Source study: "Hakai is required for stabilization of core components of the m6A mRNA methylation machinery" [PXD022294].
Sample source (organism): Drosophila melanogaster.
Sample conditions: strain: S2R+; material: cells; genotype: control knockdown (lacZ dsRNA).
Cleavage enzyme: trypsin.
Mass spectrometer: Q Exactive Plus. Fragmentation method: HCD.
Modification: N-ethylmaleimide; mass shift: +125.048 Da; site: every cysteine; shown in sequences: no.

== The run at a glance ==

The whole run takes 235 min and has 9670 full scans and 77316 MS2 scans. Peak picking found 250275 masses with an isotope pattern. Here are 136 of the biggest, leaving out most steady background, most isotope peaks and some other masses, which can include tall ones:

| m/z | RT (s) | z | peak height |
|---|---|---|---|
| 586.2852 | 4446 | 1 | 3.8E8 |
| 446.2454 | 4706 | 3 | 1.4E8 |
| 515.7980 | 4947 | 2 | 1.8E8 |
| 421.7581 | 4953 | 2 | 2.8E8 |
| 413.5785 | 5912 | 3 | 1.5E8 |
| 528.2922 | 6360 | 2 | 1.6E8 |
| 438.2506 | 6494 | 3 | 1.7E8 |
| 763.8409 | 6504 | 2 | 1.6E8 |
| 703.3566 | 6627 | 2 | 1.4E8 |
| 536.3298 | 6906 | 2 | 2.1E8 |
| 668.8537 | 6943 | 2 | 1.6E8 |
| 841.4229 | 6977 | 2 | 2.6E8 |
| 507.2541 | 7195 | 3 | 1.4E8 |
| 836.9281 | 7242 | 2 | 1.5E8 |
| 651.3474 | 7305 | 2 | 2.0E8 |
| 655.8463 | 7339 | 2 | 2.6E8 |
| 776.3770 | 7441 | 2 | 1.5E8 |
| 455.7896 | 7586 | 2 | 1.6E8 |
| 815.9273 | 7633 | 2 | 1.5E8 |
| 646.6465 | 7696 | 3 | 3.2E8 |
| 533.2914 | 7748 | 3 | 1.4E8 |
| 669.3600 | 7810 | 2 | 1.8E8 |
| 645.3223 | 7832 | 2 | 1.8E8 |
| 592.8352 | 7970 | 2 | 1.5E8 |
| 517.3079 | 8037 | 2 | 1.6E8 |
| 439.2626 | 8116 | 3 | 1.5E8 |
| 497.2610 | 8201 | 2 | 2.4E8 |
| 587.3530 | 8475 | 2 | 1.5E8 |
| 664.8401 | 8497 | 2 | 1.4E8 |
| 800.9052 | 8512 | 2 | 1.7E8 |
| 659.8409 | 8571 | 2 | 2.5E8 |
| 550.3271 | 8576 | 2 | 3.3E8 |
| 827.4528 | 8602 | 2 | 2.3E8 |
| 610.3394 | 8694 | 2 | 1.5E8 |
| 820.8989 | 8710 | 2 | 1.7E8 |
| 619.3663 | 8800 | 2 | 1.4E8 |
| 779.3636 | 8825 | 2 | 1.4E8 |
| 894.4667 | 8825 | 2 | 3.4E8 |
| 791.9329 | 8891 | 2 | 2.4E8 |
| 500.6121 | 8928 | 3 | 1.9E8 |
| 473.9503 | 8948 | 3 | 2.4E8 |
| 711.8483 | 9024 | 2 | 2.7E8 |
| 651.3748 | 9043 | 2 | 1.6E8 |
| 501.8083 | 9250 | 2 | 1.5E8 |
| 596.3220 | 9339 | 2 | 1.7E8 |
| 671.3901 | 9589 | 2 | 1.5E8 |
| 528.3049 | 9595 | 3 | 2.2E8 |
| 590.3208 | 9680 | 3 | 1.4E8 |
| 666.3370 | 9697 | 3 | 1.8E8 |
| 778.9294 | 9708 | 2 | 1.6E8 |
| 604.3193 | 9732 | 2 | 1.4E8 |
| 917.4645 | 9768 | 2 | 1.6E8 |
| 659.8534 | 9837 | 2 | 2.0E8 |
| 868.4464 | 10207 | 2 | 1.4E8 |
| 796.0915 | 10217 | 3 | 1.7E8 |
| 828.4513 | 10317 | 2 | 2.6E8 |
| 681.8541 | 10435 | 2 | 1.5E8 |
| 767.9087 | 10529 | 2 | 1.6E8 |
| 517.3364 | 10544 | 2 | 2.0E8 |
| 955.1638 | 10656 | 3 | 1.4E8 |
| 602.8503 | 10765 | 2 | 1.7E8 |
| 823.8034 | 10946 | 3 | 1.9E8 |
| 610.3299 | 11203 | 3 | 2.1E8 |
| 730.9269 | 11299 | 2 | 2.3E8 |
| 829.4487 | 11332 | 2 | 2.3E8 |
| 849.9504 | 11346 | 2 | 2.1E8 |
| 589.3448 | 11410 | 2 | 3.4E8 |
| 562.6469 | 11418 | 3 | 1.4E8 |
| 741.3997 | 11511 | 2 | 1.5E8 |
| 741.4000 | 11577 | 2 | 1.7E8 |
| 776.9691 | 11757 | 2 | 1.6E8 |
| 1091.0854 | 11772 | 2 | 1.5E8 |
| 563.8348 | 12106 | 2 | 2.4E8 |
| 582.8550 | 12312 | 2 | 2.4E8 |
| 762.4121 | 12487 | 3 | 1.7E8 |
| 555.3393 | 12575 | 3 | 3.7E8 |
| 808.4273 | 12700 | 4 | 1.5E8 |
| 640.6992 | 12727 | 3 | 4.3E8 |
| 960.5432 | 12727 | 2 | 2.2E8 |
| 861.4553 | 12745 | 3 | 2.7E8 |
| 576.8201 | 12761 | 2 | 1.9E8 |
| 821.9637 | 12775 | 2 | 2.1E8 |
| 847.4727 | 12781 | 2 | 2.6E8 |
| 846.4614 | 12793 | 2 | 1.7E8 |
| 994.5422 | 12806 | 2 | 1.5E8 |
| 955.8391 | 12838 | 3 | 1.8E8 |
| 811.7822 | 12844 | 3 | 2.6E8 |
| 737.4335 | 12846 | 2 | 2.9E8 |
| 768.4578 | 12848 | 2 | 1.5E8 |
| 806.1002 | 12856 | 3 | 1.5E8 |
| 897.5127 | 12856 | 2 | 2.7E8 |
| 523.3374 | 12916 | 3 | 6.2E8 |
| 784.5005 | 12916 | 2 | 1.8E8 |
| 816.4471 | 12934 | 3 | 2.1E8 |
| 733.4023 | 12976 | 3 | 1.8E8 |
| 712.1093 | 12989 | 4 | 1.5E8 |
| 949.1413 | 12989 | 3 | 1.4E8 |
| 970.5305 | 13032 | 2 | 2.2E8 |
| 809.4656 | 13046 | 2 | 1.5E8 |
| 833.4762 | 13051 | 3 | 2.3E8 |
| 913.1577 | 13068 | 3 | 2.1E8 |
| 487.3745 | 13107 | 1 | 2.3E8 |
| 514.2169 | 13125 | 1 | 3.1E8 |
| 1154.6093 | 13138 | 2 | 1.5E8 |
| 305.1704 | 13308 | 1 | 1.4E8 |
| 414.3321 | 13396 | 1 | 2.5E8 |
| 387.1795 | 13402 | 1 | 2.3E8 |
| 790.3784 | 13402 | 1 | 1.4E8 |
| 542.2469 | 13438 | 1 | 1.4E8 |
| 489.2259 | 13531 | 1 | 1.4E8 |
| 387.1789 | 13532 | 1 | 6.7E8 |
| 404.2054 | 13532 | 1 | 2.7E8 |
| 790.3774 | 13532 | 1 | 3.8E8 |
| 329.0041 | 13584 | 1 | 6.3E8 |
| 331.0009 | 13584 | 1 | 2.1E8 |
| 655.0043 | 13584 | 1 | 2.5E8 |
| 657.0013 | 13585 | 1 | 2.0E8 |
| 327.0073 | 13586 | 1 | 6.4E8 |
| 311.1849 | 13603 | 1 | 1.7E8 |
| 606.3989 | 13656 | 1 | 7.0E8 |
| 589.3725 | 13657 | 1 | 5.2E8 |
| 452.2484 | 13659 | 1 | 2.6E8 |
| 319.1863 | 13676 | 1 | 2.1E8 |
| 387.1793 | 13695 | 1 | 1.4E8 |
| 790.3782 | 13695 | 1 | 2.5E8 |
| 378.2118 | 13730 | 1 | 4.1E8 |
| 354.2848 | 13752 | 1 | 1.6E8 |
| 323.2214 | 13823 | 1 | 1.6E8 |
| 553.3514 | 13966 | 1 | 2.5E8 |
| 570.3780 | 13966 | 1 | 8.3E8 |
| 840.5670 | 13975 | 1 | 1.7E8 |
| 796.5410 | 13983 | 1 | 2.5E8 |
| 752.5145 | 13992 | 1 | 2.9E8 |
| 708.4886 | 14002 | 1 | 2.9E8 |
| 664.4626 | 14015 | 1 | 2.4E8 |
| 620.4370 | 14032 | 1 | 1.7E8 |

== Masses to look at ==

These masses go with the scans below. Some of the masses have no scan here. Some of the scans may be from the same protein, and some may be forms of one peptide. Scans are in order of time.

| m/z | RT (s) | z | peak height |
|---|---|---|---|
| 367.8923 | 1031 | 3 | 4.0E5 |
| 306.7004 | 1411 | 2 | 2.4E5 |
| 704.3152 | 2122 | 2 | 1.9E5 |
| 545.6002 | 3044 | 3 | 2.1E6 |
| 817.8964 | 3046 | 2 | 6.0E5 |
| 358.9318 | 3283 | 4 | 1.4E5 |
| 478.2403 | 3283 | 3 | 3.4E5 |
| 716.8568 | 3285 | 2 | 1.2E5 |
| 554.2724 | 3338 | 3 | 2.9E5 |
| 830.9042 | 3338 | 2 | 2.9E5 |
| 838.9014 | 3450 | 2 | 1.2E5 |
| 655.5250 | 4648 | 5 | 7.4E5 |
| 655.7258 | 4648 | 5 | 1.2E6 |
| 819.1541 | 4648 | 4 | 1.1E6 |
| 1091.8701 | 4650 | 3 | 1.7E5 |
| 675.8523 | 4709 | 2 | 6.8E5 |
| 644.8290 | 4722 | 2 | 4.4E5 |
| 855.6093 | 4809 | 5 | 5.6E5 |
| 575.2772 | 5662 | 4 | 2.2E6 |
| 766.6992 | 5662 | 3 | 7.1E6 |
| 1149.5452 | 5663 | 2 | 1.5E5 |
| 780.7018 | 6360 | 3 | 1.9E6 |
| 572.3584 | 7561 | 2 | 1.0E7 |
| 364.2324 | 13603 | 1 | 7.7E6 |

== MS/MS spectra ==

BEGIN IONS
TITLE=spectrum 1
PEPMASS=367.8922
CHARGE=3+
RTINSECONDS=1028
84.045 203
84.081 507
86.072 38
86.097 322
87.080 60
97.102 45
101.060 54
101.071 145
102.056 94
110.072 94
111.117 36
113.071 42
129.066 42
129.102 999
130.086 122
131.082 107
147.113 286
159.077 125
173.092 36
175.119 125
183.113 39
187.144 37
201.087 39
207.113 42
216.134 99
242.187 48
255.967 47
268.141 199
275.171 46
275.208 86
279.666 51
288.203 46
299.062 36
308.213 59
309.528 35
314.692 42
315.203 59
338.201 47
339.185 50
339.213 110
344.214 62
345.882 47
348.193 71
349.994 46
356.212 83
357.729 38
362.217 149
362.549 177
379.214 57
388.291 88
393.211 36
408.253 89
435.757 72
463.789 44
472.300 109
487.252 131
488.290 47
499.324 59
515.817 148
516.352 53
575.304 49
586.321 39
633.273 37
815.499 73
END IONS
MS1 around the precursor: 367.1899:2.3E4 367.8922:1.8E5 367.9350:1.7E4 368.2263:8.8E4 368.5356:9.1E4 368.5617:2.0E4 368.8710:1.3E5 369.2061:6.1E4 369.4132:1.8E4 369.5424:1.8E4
Candidates, best first: {"ASKAEVQIKK": 0.99}
Fragment assignments:
84.045,Imm-E-H2O
84.081,Imm-K-NH3
86.097,Imm-L/I
101.071,Imm-Q
102.056,Imm-E
129.102,y1-H2O
130.086,y1-NH3
131.082,a2
147.113,y1
159.077,b2
275.208,y2
308.213,y5++
315.203,y8+++
344.214,y9+++
362.217,p-NH3+++
362.549,p-NH3+++ isotope
388.291,y3
408.253,y7++
463.789,y8-NH3++
472.300,y8++
487.252,b5
499.324,y4-NH3
515.817,y9++
516.352,y4
586.321,b6
815.499,y7

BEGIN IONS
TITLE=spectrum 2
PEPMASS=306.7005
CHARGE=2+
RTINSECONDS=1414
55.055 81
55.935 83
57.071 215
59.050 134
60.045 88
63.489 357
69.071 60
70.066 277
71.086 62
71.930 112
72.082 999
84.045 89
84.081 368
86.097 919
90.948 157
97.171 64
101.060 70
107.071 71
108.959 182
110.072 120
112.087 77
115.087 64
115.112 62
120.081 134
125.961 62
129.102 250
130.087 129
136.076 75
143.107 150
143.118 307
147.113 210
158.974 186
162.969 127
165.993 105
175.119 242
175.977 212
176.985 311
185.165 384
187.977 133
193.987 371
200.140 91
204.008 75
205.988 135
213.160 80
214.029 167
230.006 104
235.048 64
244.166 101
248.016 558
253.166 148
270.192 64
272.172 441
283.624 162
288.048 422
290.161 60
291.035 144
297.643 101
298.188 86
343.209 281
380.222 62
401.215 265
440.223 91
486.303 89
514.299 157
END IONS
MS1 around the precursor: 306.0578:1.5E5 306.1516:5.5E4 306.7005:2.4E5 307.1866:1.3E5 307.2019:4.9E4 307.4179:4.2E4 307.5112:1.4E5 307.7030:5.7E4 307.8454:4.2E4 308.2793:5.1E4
Candidates, best first: none found

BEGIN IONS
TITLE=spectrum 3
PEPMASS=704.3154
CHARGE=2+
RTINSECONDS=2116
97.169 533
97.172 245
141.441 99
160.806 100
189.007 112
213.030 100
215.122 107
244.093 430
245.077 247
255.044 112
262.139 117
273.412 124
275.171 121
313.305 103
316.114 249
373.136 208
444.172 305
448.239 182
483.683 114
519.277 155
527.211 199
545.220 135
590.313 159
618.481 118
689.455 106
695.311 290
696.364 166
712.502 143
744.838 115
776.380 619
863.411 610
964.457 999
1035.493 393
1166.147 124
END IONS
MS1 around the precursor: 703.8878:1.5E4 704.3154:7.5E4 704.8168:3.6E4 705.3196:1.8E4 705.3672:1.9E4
Candidates, best first: {"AGDEATSGEAASVDK": 0.99}
Fragment assignments:
244.093,b3
245.077,int DE
262.139,y2
316.114,int DEA
373.136,b4
444.172,b5
448.239,y4
519.277,y5
527.211,b6-H2O
545.220,b6
590.313,y6
695.311,p-H2O++
776.380,y8
863.411,y9
964.457,y10
1035.493,y11

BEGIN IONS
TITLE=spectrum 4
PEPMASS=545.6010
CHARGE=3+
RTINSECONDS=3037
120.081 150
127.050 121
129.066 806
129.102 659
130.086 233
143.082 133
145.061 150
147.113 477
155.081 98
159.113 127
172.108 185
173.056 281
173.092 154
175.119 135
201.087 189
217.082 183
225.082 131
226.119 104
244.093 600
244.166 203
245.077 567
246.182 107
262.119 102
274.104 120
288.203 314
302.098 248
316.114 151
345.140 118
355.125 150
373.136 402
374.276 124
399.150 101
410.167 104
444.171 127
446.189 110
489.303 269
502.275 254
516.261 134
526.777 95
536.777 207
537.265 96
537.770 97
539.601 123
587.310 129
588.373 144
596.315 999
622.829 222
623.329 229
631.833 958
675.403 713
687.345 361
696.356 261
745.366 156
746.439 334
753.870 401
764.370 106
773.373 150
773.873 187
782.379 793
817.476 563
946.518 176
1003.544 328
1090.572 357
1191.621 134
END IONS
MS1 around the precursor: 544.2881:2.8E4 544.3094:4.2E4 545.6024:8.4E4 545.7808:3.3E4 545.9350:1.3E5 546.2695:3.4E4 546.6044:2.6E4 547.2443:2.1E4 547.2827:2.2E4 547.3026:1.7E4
Against scan 3, the neutral mass is about 227.16 Da heavier. The peaks in common include that scan's b3, b4 and b5. Shifted by that mass: that scan's y2 to 489.303 (y4 here), y4 to 675.403 (y6 here), y5 to 746.439 (y7 here), y6 to 817.476 (y8 here), y8 to 1003.544 (y10 here).
Candidates, best first: {"AGDEATSGEAASVDKVK": 0.99}
Fragment assignments:
127.050,int SG-H2O
129.066,b2
129.102,y1-H2O
130.086,y1-NH3
143.082,int AA
145.061,int SG
147.113,y1
155.081,int AT-H2O
173.056,int GD
173.092,int AT
201.087,int EA
217.082,int DE-CO
244.093,b3
245.077,int DE
246.182,y2
274.104,int SGE
302.098,int GDE
316.114,int DEA
345.140,a4
355.125,b4-H2O
373.136,b4
374.276,y3
444.171,b5
489.303,y4
502.275,y10++
539.601,p-H2O+++
587.310,y12-H2O++
588.373,y5
596.315,y12++
622.829,y13-H2O++
623.329,y13-H2O++ isotope
631.833,y13++
675.403,y6
687.345,y14-H2O++
696.356,y14++
746.439,y7
753.870,y15++
773.373,y16-H2O++
773.873,y16-NH3++
782.379,y16++
817.476,y8
946.518,y9
1003.544,y10
1090.572,y11
1191.621,y12

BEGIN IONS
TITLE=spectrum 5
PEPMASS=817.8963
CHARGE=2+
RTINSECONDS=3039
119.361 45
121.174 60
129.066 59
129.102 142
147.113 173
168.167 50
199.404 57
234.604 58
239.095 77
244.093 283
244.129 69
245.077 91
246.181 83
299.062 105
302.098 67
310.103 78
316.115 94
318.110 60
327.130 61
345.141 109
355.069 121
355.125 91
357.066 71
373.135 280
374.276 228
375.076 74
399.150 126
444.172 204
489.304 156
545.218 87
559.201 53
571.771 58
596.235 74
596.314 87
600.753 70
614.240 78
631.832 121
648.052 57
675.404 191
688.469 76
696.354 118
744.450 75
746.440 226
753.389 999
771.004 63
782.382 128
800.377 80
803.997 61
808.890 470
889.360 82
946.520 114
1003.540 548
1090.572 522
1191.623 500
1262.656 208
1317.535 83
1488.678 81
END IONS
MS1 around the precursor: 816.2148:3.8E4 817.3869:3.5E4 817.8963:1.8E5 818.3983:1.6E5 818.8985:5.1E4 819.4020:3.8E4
The same neutral mass as scan 4, in a different charge state and at about the same time. Shared peaks include that scan's y9, y10, y11, y12, y12++, y13++, y14++ and y16++.
Candidates, best first: {"AGDEATSGEAASVDKVK": 0.99}
Fragment assignments:
129.066,b2
129.102,y1-H2O
147.113,y1
244.093,b3
244.129,int DK
245.077,int DE
246.181,y2
302.098,int GDE
316.115,int DEA
345.141,a4
355.125,b4-H2O
373.135,b4
374.276,y3
444.172,b5
489.304,y4
545.218,b6
596.314,y12++
614.240,b7-H2O
631.832,y13++
675.404,y6
696.354,y14++
746.440,y7
782.382,y16++
808.890,p-H2O++
889.360,b10
946.520,y9
1003.540,y10
1090.572,y11
1191.623,y12
1262.656,y13
1488.678,b16

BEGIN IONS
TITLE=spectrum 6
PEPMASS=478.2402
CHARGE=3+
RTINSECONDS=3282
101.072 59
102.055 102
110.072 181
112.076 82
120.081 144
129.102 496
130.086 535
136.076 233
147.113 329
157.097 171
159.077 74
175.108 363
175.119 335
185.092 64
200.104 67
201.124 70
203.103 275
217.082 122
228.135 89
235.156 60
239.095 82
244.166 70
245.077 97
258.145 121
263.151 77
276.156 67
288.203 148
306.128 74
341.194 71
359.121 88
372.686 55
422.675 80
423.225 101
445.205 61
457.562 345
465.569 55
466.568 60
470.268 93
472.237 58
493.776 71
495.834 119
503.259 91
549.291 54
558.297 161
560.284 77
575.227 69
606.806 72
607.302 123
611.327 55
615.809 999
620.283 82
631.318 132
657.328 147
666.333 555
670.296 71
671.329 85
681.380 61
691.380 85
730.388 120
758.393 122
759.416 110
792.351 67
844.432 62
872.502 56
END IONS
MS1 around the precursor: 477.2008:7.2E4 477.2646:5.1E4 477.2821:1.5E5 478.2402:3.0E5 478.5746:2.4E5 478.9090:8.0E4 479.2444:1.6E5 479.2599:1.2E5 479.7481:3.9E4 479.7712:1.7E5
Candidates, best first: {"TTDENLKAHFEK": 0.99}
Fragment assignments:
102.055,Imm-E
110.072,Imm-H
120.081,Imm-F
129.102,y1-H2O
130.086,y1-NH3
147.113,y1
175.108,a2
185.092,b2-H2O
203.103,b2
217.082,int TD
228.135,int NL
245.077,int DE
258.145,y2-H2O
276.156,y2
359.121,int DEN
423.225,y3
472.237,p-H2O+++
493.776,y8++
549.291,y9-H2O++
558.297,y9++
560.284,y4
606.806,y10-H2O++
607.302,y10-NH3++
615.809,y10++
631.318,y5
657.328,y11-H2O++
666.333,y11++
759.416,y6
872.502,y7

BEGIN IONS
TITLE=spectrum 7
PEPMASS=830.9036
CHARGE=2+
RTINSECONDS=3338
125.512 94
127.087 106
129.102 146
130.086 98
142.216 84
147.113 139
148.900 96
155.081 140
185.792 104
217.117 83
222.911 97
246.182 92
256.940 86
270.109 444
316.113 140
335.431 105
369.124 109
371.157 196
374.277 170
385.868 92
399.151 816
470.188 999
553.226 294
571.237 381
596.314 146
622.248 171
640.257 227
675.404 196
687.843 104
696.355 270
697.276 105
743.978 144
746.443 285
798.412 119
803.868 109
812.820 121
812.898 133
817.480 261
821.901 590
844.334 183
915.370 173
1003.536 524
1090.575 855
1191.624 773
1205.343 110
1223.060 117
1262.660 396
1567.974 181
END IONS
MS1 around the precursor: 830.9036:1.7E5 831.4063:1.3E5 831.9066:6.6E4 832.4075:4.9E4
Relative to scan 4, this peptide measures about 26.01 Da heavier. Recurring here: scan 4's y6, y7, y8, y10, y11, y12, y12++ and y14++. Shifted by that mass: that scan's b2 to 155.081, b3 to 270.109, b4 to 399.151, b5 to 470.188.
Candidates, best first: {"(+26)-AGDEATSGEAASVDKVK": 0.90}
Fragment assignments:
127.087,a2
129.102,y1-H2O
130.086,y1-NH3
147.113,y1
155.081,b2
246.182,y2
270.109,b3
316.113,int DEA
371.157,a4
374.277,y3
399.151,b4
470.188,b5
553.226,b6-H2O
571.237,b6
596.314,y12++
640.257,b7-H2O
675.404,y6
687.843,y14-NH3++
696.355,y14++
697.276,b8-H2O
746.443,y7
817.480,y8
821.901,p-H2O++
844.334,b9
915.370,b10
1003.536,y10
1090.575,y11
1191.624,y12
1262.660,y13

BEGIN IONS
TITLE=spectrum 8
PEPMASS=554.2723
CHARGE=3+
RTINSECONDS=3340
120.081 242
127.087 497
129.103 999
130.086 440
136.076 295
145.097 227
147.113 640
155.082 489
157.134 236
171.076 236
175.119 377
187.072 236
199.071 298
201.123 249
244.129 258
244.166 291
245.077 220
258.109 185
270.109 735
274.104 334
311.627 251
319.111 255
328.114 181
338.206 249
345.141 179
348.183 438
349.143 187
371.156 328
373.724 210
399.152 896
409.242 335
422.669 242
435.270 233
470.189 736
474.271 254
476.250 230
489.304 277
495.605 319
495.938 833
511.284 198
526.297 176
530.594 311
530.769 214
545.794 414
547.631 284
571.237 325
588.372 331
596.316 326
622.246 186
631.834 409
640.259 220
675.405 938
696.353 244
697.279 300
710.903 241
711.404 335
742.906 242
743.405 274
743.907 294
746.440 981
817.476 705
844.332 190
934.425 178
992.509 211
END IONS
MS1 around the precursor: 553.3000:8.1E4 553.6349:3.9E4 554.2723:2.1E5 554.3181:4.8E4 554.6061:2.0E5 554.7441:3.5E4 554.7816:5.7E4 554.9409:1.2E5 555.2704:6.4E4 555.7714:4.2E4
Same neutral mass as scan 7, in a different charge state and at about the same time. Shared peaks include that scan's b6, b9, y1, y6, y7, y8, y12++ and y14++.
Candidates, best first: {"(+26)-AGDEATSGEAASVDKVK": 0.90}
Fragment assignments:
127.087,a2
129.103,y1-H2O
130.086,y1-NH3
147.113,y1
155.082,b2
187.072,int GE
244.129,int DK
245.077,int DE
258.109,int GEA
270.109,b3
274.104,int SGE
338.206,y6++
345.141,int SGEA
371.156,a4
373.724,y7++
399.152,b4
409.242,y8++
470.189,b5
489.304,y4
545.794,y11++
571.237,b6
588.372,y5
596.316,y12++
631.834,y13++
640.259,b7-H2O
675.405,y6
696.353,y14++
697.279,b8-H2O
746.440,y7
817.476,y8
844.332,b9

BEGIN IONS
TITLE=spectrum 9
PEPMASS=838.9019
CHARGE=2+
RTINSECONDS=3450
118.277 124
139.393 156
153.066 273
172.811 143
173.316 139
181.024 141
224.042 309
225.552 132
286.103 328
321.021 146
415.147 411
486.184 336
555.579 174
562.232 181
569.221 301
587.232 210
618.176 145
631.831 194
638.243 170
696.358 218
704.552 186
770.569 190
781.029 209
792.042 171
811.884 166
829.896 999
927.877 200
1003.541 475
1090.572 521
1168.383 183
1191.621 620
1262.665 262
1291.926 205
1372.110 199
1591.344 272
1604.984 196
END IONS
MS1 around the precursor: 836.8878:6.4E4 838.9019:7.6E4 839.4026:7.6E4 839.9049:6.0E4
Candidates, best first: {"(ac)-AGDEATSGEAASVDKVK": 0.35}
Fragment assignments:
153.066,b2-H2O
286.103,b3
415.147,b4
486.184,b5
569.221,b6-H2O
587.232,b6
631.831,y13++
696.358,y14++
829.896,p-H2O++
1003.541,y10
1090.572,y11
1191.621,y12
1262.665,y13

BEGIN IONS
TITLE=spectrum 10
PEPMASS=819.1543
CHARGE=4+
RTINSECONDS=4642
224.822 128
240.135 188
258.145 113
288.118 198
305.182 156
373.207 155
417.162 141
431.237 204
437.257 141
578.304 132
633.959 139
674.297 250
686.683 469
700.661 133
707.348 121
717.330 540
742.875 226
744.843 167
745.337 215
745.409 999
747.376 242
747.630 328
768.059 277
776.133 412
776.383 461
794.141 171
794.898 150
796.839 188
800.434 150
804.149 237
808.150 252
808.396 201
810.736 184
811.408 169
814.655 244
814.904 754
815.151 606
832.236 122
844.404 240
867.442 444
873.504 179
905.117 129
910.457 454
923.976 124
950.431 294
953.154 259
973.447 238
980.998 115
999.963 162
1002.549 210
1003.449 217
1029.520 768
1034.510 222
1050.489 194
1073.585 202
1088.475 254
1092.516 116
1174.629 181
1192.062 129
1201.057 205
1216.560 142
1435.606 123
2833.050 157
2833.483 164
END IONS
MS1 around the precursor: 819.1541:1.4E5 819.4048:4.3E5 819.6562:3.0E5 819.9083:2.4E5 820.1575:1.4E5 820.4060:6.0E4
Candidates, best first: {"TADEKEAVEDKPNQTQDVTTAEKPTLESAK": 0.99}
Fragment assignments:
240.135,int EK-H2O
258.145,int EK
288.118,b3
305.182,y3
373.207,y7++
417.162,b4
437.257,y8++
633.959,b17+++
674.297,b6
686.683,y19+++
700.661,b19+++
745.337,b7
745.409,y7
747.376,y27++++
747.630,y27++++ isotope
776.133,y28++++
776.383,y28++++ isotope
810.736,y22+++
814.655,p-H2O++++
814.904,p-NH3++++
815.151,p-NH3++++ isotope
844.404,b8
867.442,y24+++
873.504,y8
910.457,y25+++
923.976,y17++
950.431,b17++
953.154,y26+++
973.447,b9
980.998,y18++
999.963,b18++
1002.549,y9
1029.520,y19++
1034.510,y28+++
1050.489,b19++
1073.585,y10
1088.475,b10
1174.629,y11
1192.062,b22-H2O++
1201.057,b22++
1216.560,b11

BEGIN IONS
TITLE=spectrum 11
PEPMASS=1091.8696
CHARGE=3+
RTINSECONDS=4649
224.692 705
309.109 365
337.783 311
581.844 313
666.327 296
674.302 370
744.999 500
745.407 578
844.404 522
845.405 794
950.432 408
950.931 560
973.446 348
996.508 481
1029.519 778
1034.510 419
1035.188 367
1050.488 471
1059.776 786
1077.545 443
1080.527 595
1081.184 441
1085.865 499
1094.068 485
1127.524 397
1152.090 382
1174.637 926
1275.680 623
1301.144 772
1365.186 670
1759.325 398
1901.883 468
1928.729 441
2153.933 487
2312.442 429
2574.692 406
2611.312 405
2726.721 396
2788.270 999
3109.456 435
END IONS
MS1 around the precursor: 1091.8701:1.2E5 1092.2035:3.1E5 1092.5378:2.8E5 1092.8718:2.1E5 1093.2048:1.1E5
The same neutral mass as scan 10, at another charge and at about the same time. The peaks in common include scan 10's b8, b9, b17++, b19++, y7, y11, y19++ and y28+++.
Candidates, best first: {"TADEKEAVEDKPNQTQDVTTAEKPTLESAK": 0.90}
Fragment assignments:
674.302,b6
745.407,y7
844.404,b8
950.432,b17++
950.931,b17++ isotope
973.446,b9
1029.519,y19++
1034.510,y28+++
1050.488,b19++
1085.865,p-H2O+++
1127.524,b21-H2O++
1174.637,y11
1275.680,y12
1365.186,y25++
3109.456,b29-H2O

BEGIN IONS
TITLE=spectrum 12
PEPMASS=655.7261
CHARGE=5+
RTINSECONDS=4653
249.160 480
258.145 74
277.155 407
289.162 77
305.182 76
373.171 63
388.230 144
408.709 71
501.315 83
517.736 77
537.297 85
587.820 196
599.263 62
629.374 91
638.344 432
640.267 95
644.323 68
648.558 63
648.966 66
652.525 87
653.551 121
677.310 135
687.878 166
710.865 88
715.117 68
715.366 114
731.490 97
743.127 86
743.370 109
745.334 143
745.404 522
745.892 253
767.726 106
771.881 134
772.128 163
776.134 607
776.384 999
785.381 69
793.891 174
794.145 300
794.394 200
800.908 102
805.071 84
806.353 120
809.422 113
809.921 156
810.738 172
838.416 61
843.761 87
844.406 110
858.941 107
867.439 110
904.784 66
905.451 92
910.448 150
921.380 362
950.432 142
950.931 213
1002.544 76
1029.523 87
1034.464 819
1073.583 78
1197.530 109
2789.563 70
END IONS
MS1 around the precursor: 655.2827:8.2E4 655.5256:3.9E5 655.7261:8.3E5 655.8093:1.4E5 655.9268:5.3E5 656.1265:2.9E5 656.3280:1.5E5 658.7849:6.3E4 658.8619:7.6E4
Candidates, best first: {"TADEKEAVEDKPNQTQDVTTAEKPTLESAK with an M+1 precursor": 0.90}
Fragment assignments:
305.182,y3
373.171,b7++
537.297,y10++
587.820,y11++
638.344,y12++
687.878,y13++
745.334,b7
745.404,y7
767.726,y21+++
800.908,y15-NH3++
809.422,y15++
809.921,y15++ isotope
810.738,y22+++
843.761,y23+++
844.406,b8
867.439,y24+++
910.448,y25+++
950.432,b17++
950.931,b17++ isotope
1002.544,y9
1029.523,y19++
1073.583,y10

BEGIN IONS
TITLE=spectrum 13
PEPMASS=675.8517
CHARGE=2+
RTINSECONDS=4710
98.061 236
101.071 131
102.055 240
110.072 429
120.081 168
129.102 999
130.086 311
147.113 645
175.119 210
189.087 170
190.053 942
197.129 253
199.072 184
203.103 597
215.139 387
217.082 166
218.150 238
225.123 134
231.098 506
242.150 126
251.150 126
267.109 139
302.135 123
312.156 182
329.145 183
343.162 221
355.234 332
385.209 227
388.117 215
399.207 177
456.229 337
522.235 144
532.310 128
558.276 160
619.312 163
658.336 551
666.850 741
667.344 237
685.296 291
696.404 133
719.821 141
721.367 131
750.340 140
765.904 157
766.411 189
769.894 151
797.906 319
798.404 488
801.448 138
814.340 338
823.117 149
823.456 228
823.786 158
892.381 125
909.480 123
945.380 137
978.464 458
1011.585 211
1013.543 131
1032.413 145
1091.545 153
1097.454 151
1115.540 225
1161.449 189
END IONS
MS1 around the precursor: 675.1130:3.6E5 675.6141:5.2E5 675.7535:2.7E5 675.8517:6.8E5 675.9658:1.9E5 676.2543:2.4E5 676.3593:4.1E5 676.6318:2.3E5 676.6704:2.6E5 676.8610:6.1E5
Candidates, best first: unassigned

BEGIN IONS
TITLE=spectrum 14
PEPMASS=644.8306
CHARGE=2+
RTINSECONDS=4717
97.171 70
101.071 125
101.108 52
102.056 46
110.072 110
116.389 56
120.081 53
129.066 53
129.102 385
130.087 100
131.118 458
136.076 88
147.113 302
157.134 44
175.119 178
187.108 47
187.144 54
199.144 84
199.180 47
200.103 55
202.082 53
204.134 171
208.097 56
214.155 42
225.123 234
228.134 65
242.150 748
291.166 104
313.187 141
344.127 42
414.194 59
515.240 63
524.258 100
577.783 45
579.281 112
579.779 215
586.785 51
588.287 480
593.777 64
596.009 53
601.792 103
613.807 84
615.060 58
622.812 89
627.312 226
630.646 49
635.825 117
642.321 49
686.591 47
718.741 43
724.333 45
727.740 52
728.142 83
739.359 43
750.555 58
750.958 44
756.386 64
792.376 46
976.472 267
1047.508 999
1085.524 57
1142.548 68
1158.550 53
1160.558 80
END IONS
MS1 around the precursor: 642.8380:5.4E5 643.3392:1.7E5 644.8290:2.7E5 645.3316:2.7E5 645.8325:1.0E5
Candidates, best first: {"QLADSNIERDK": 0.35}
Fragment assignments:
101.071,a1
101.108,Imm-K
102.056,Imm-E
129.102,y1-H2O
130.087,y1-NH3
147.113,y1
202.082,int SN
214.155,a2
225.123,b2-NH3
228.134,int NI
242.150,b2
313.187,b3
524.258,y9++
635.825,p-H2O++
976.472,y8
1047.508,y9
1142.548,b10

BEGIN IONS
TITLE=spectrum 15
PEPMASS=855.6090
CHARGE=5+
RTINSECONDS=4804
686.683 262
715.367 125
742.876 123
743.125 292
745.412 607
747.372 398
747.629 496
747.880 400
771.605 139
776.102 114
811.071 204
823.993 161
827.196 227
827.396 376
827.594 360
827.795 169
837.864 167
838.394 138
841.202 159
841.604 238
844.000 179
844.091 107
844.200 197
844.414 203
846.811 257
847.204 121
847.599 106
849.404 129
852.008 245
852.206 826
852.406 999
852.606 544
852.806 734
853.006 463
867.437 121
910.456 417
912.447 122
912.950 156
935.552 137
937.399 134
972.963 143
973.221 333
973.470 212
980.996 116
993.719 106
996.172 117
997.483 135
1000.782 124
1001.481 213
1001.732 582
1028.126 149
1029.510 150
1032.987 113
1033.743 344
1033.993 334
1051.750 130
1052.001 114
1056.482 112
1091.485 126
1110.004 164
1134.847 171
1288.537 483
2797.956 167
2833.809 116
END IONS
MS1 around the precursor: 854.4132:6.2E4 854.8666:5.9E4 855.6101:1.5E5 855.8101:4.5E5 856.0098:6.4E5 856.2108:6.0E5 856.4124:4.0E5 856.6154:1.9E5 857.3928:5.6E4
Against scan 10, the neutral mass is about 1000.42 Da heavier. Shared peaks include scan 10's y7, y18++, y19++, y19+++, y24+++ and y25+++. Shifted by that mass: scan 10's b3 to 1288.537 (b12 here).
Candidates, best first: {"AAENNEDTRTADEKEAVEDKPNQTQDVTTAEKPTLESAK": 0.60}
Fragment assignments:
686.683,y19+++
745.412,y7
827.196,y37^5
827.396,y37^5 isotope
827.594,y37^5 2nd isotope
827.795,y37^5 3rd isotope
837.864,b15++
852.008,p-H2O^5
852.206,p-NH3^5
852.406,p-NH3^5 isotope
852.606,p-NH3^5 2nd isotope
852.806,p-NH3^5 3rd isotope
867.437,y24+++
910.456,y25+++
980.996,y18++
996.172,y27+++
1029.510,y19++
1091.485,b30+++
1288.537,b12

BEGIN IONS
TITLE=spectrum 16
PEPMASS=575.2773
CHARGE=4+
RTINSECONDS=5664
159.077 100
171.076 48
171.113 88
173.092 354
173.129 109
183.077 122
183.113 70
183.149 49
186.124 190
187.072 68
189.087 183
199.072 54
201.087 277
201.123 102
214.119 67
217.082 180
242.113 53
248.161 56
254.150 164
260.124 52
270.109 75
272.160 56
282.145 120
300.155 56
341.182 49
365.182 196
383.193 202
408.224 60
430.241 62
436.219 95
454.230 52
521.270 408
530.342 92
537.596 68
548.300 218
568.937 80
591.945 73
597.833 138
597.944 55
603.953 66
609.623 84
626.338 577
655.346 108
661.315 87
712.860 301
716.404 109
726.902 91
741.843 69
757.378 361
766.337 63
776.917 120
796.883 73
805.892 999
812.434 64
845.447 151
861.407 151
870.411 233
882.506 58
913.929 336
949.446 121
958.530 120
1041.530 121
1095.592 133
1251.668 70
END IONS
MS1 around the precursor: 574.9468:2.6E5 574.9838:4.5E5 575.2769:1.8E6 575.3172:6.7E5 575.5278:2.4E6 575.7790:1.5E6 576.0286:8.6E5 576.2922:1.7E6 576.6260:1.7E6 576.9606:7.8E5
Candidates, best first: {"EAVTASEGEDDVHLEADNIRK": 0.99}
Fragment assignments:
159.077,int AS
171.113,int AV
173.092,a2
173.129,int VT-CO
183.077,b2-H2O
183.113,int VT-H2O
187.072,int EG
189.087,int SE-CO
199.072,int SE-H2O
201.087,b2
201.123,int VT
217.082,int SE
242.113,int TAS-H2O
260.124,int TAS
272.160,a3
282.145,b3-H2O
300.155,b3
383.193,b4-H2O
454.230,b5-H2O
530.342,y4
537.596,y14+++
548.300,y9++
597.833,y10++
609.623,y16+++
655.346,y11++
712.860,y12++
716.404,y6
796.883,y14-H2O++
805.892,y14++
845.447,y7
861.407,y15-H2O++
870.411,y15++
913.929,y16++
949.446,y17++
958.530,y8
1095.592,y9

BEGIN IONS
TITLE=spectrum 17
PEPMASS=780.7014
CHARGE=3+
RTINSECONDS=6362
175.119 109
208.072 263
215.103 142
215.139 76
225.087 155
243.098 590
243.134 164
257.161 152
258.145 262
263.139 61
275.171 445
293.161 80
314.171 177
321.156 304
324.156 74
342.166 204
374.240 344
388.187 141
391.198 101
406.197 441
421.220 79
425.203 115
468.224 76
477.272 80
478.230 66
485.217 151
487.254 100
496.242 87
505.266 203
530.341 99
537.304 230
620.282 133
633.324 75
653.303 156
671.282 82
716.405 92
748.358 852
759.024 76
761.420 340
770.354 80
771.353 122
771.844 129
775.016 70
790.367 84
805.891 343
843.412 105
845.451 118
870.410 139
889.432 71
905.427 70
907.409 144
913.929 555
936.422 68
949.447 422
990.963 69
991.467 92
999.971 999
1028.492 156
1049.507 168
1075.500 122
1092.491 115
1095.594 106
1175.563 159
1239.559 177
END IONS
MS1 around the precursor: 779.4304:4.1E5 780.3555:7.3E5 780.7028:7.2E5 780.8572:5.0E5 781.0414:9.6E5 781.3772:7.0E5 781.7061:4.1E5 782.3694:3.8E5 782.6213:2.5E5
Compared with scan 16, this peptide measures about 42.00 Da heavier. Recurring here: scan 16's y4, y6, y7, y9, y14++, y15++, y16++ and y17++. Shifted by that mass: scan 16's b3 to 342.166.
Candidates, best first: {"(ac)-EAVTASEGEDDVHLEADNIRK": 0.60}
Fragment assignments:
215.103,a2
215.139,int LE-CO
225.087,b2-H2O
243.098,b2
243.134,int LE
257.161,y4-NH3++
314.171,a3
324.156,b3-H2O
342.166,b3
425.203,b4-H2O
496.242,b5-H2O
530.341,y4
716.405,y6
805.891,y14++
845.451,y7
870.410,y15++
913.929,y16++
949.447,y17++
990.963,y18-H2O++
991.467,y18-NH3++
999.971,y18++
1049.507,y19++
1095.594,y9

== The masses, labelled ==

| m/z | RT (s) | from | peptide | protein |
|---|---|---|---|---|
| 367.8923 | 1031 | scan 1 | ASKAEVQIKK | Cp190 |
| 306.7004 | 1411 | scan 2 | no label | - |
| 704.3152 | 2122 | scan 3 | AGDEATSGEAASVDK | Cp190 |
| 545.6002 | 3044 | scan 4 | AGDEATSGEAASVDKVK | Cp190 |
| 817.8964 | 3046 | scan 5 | AGDEATSGEAASVDKVK | Cp190 |
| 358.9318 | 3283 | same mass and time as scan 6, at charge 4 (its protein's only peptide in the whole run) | TTDENLKAHFEK | Hrb98DE (rests on one peptide) |
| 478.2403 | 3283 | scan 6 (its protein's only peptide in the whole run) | TTDENLKAHFEK | Hrb98DE (rests on one peptide) |
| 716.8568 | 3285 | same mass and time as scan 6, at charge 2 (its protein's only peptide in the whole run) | TTDENLKAHFEK | Hrb98DE (rests on one peptide) |
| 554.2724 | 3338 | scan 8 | (+26)-AGDEATSGEAASVDKVK | Cp190 |
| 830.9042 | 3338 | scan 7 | (+26)-AGDEATSGEAASVDKVK | Cp190 |
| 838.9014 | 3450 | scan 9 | (ac)-AGDEATSGEAASVDKVK (only a guess) | Cp190, if the peptide is right |
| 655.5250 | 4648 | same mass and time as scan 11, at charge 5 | TADEKEAVEDKPNQTQDVTTAEKPTLESAK | Cp190 |
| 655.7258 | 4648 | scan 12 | TADEKEAVEDKPNQTQDVTTAEKPTLESAK with an M+1 precursor | Cp190 |
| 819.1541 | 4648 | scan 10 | TADEKEAVEDKPNQTQDVTTAEKPTLESAK | Cp190 |
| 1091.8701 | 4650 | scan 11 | TADEKEAVEDKPNQTQDVTTAEKPTLESAK | Cp190 |
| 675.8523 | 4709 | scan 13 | no label | - |
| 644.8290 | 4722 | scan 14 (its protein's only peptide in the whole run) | QLADSNIERDK (only a guess) | Root, if the peptide is right (rests on one peptide) |
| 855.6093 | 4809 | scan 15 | AAENNEDTRTADEKEAVEDKPNQTQDVTTAEKPTLESAK (uncertain) | Cp190, if the peptide is right |
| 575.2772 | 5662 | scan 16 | EAVTASEGEDDVHLEADNIRK | Cp190 |
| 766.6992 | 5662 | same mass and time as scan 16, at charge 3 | EAVTASEGEDDVHLEADNIRK | Cp190 |
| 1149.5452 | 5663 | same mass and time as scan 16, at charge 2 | EAVTASEGEDDVHLEADNIRK | Cp190 |
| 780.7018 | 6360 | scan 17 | (ac)-EAVTASEGEDDVHLEADNIRK (uncertain) | Cp190, if the peptide is right |
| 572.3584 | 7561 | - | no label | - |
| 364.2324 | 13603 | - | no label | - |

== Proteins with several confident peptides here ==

- Scans 1, 3, 4, 5, 7, 8, 10, 11, 12 and 16: 5 peptides of Centrosome-associated zinc finger protein Cp190 (Cp190, Q24478). These scans cover residues 895-904, 933-953 and 1024-1070 of its 1096 residues. Scans 9, 15 and 17 may belong here too.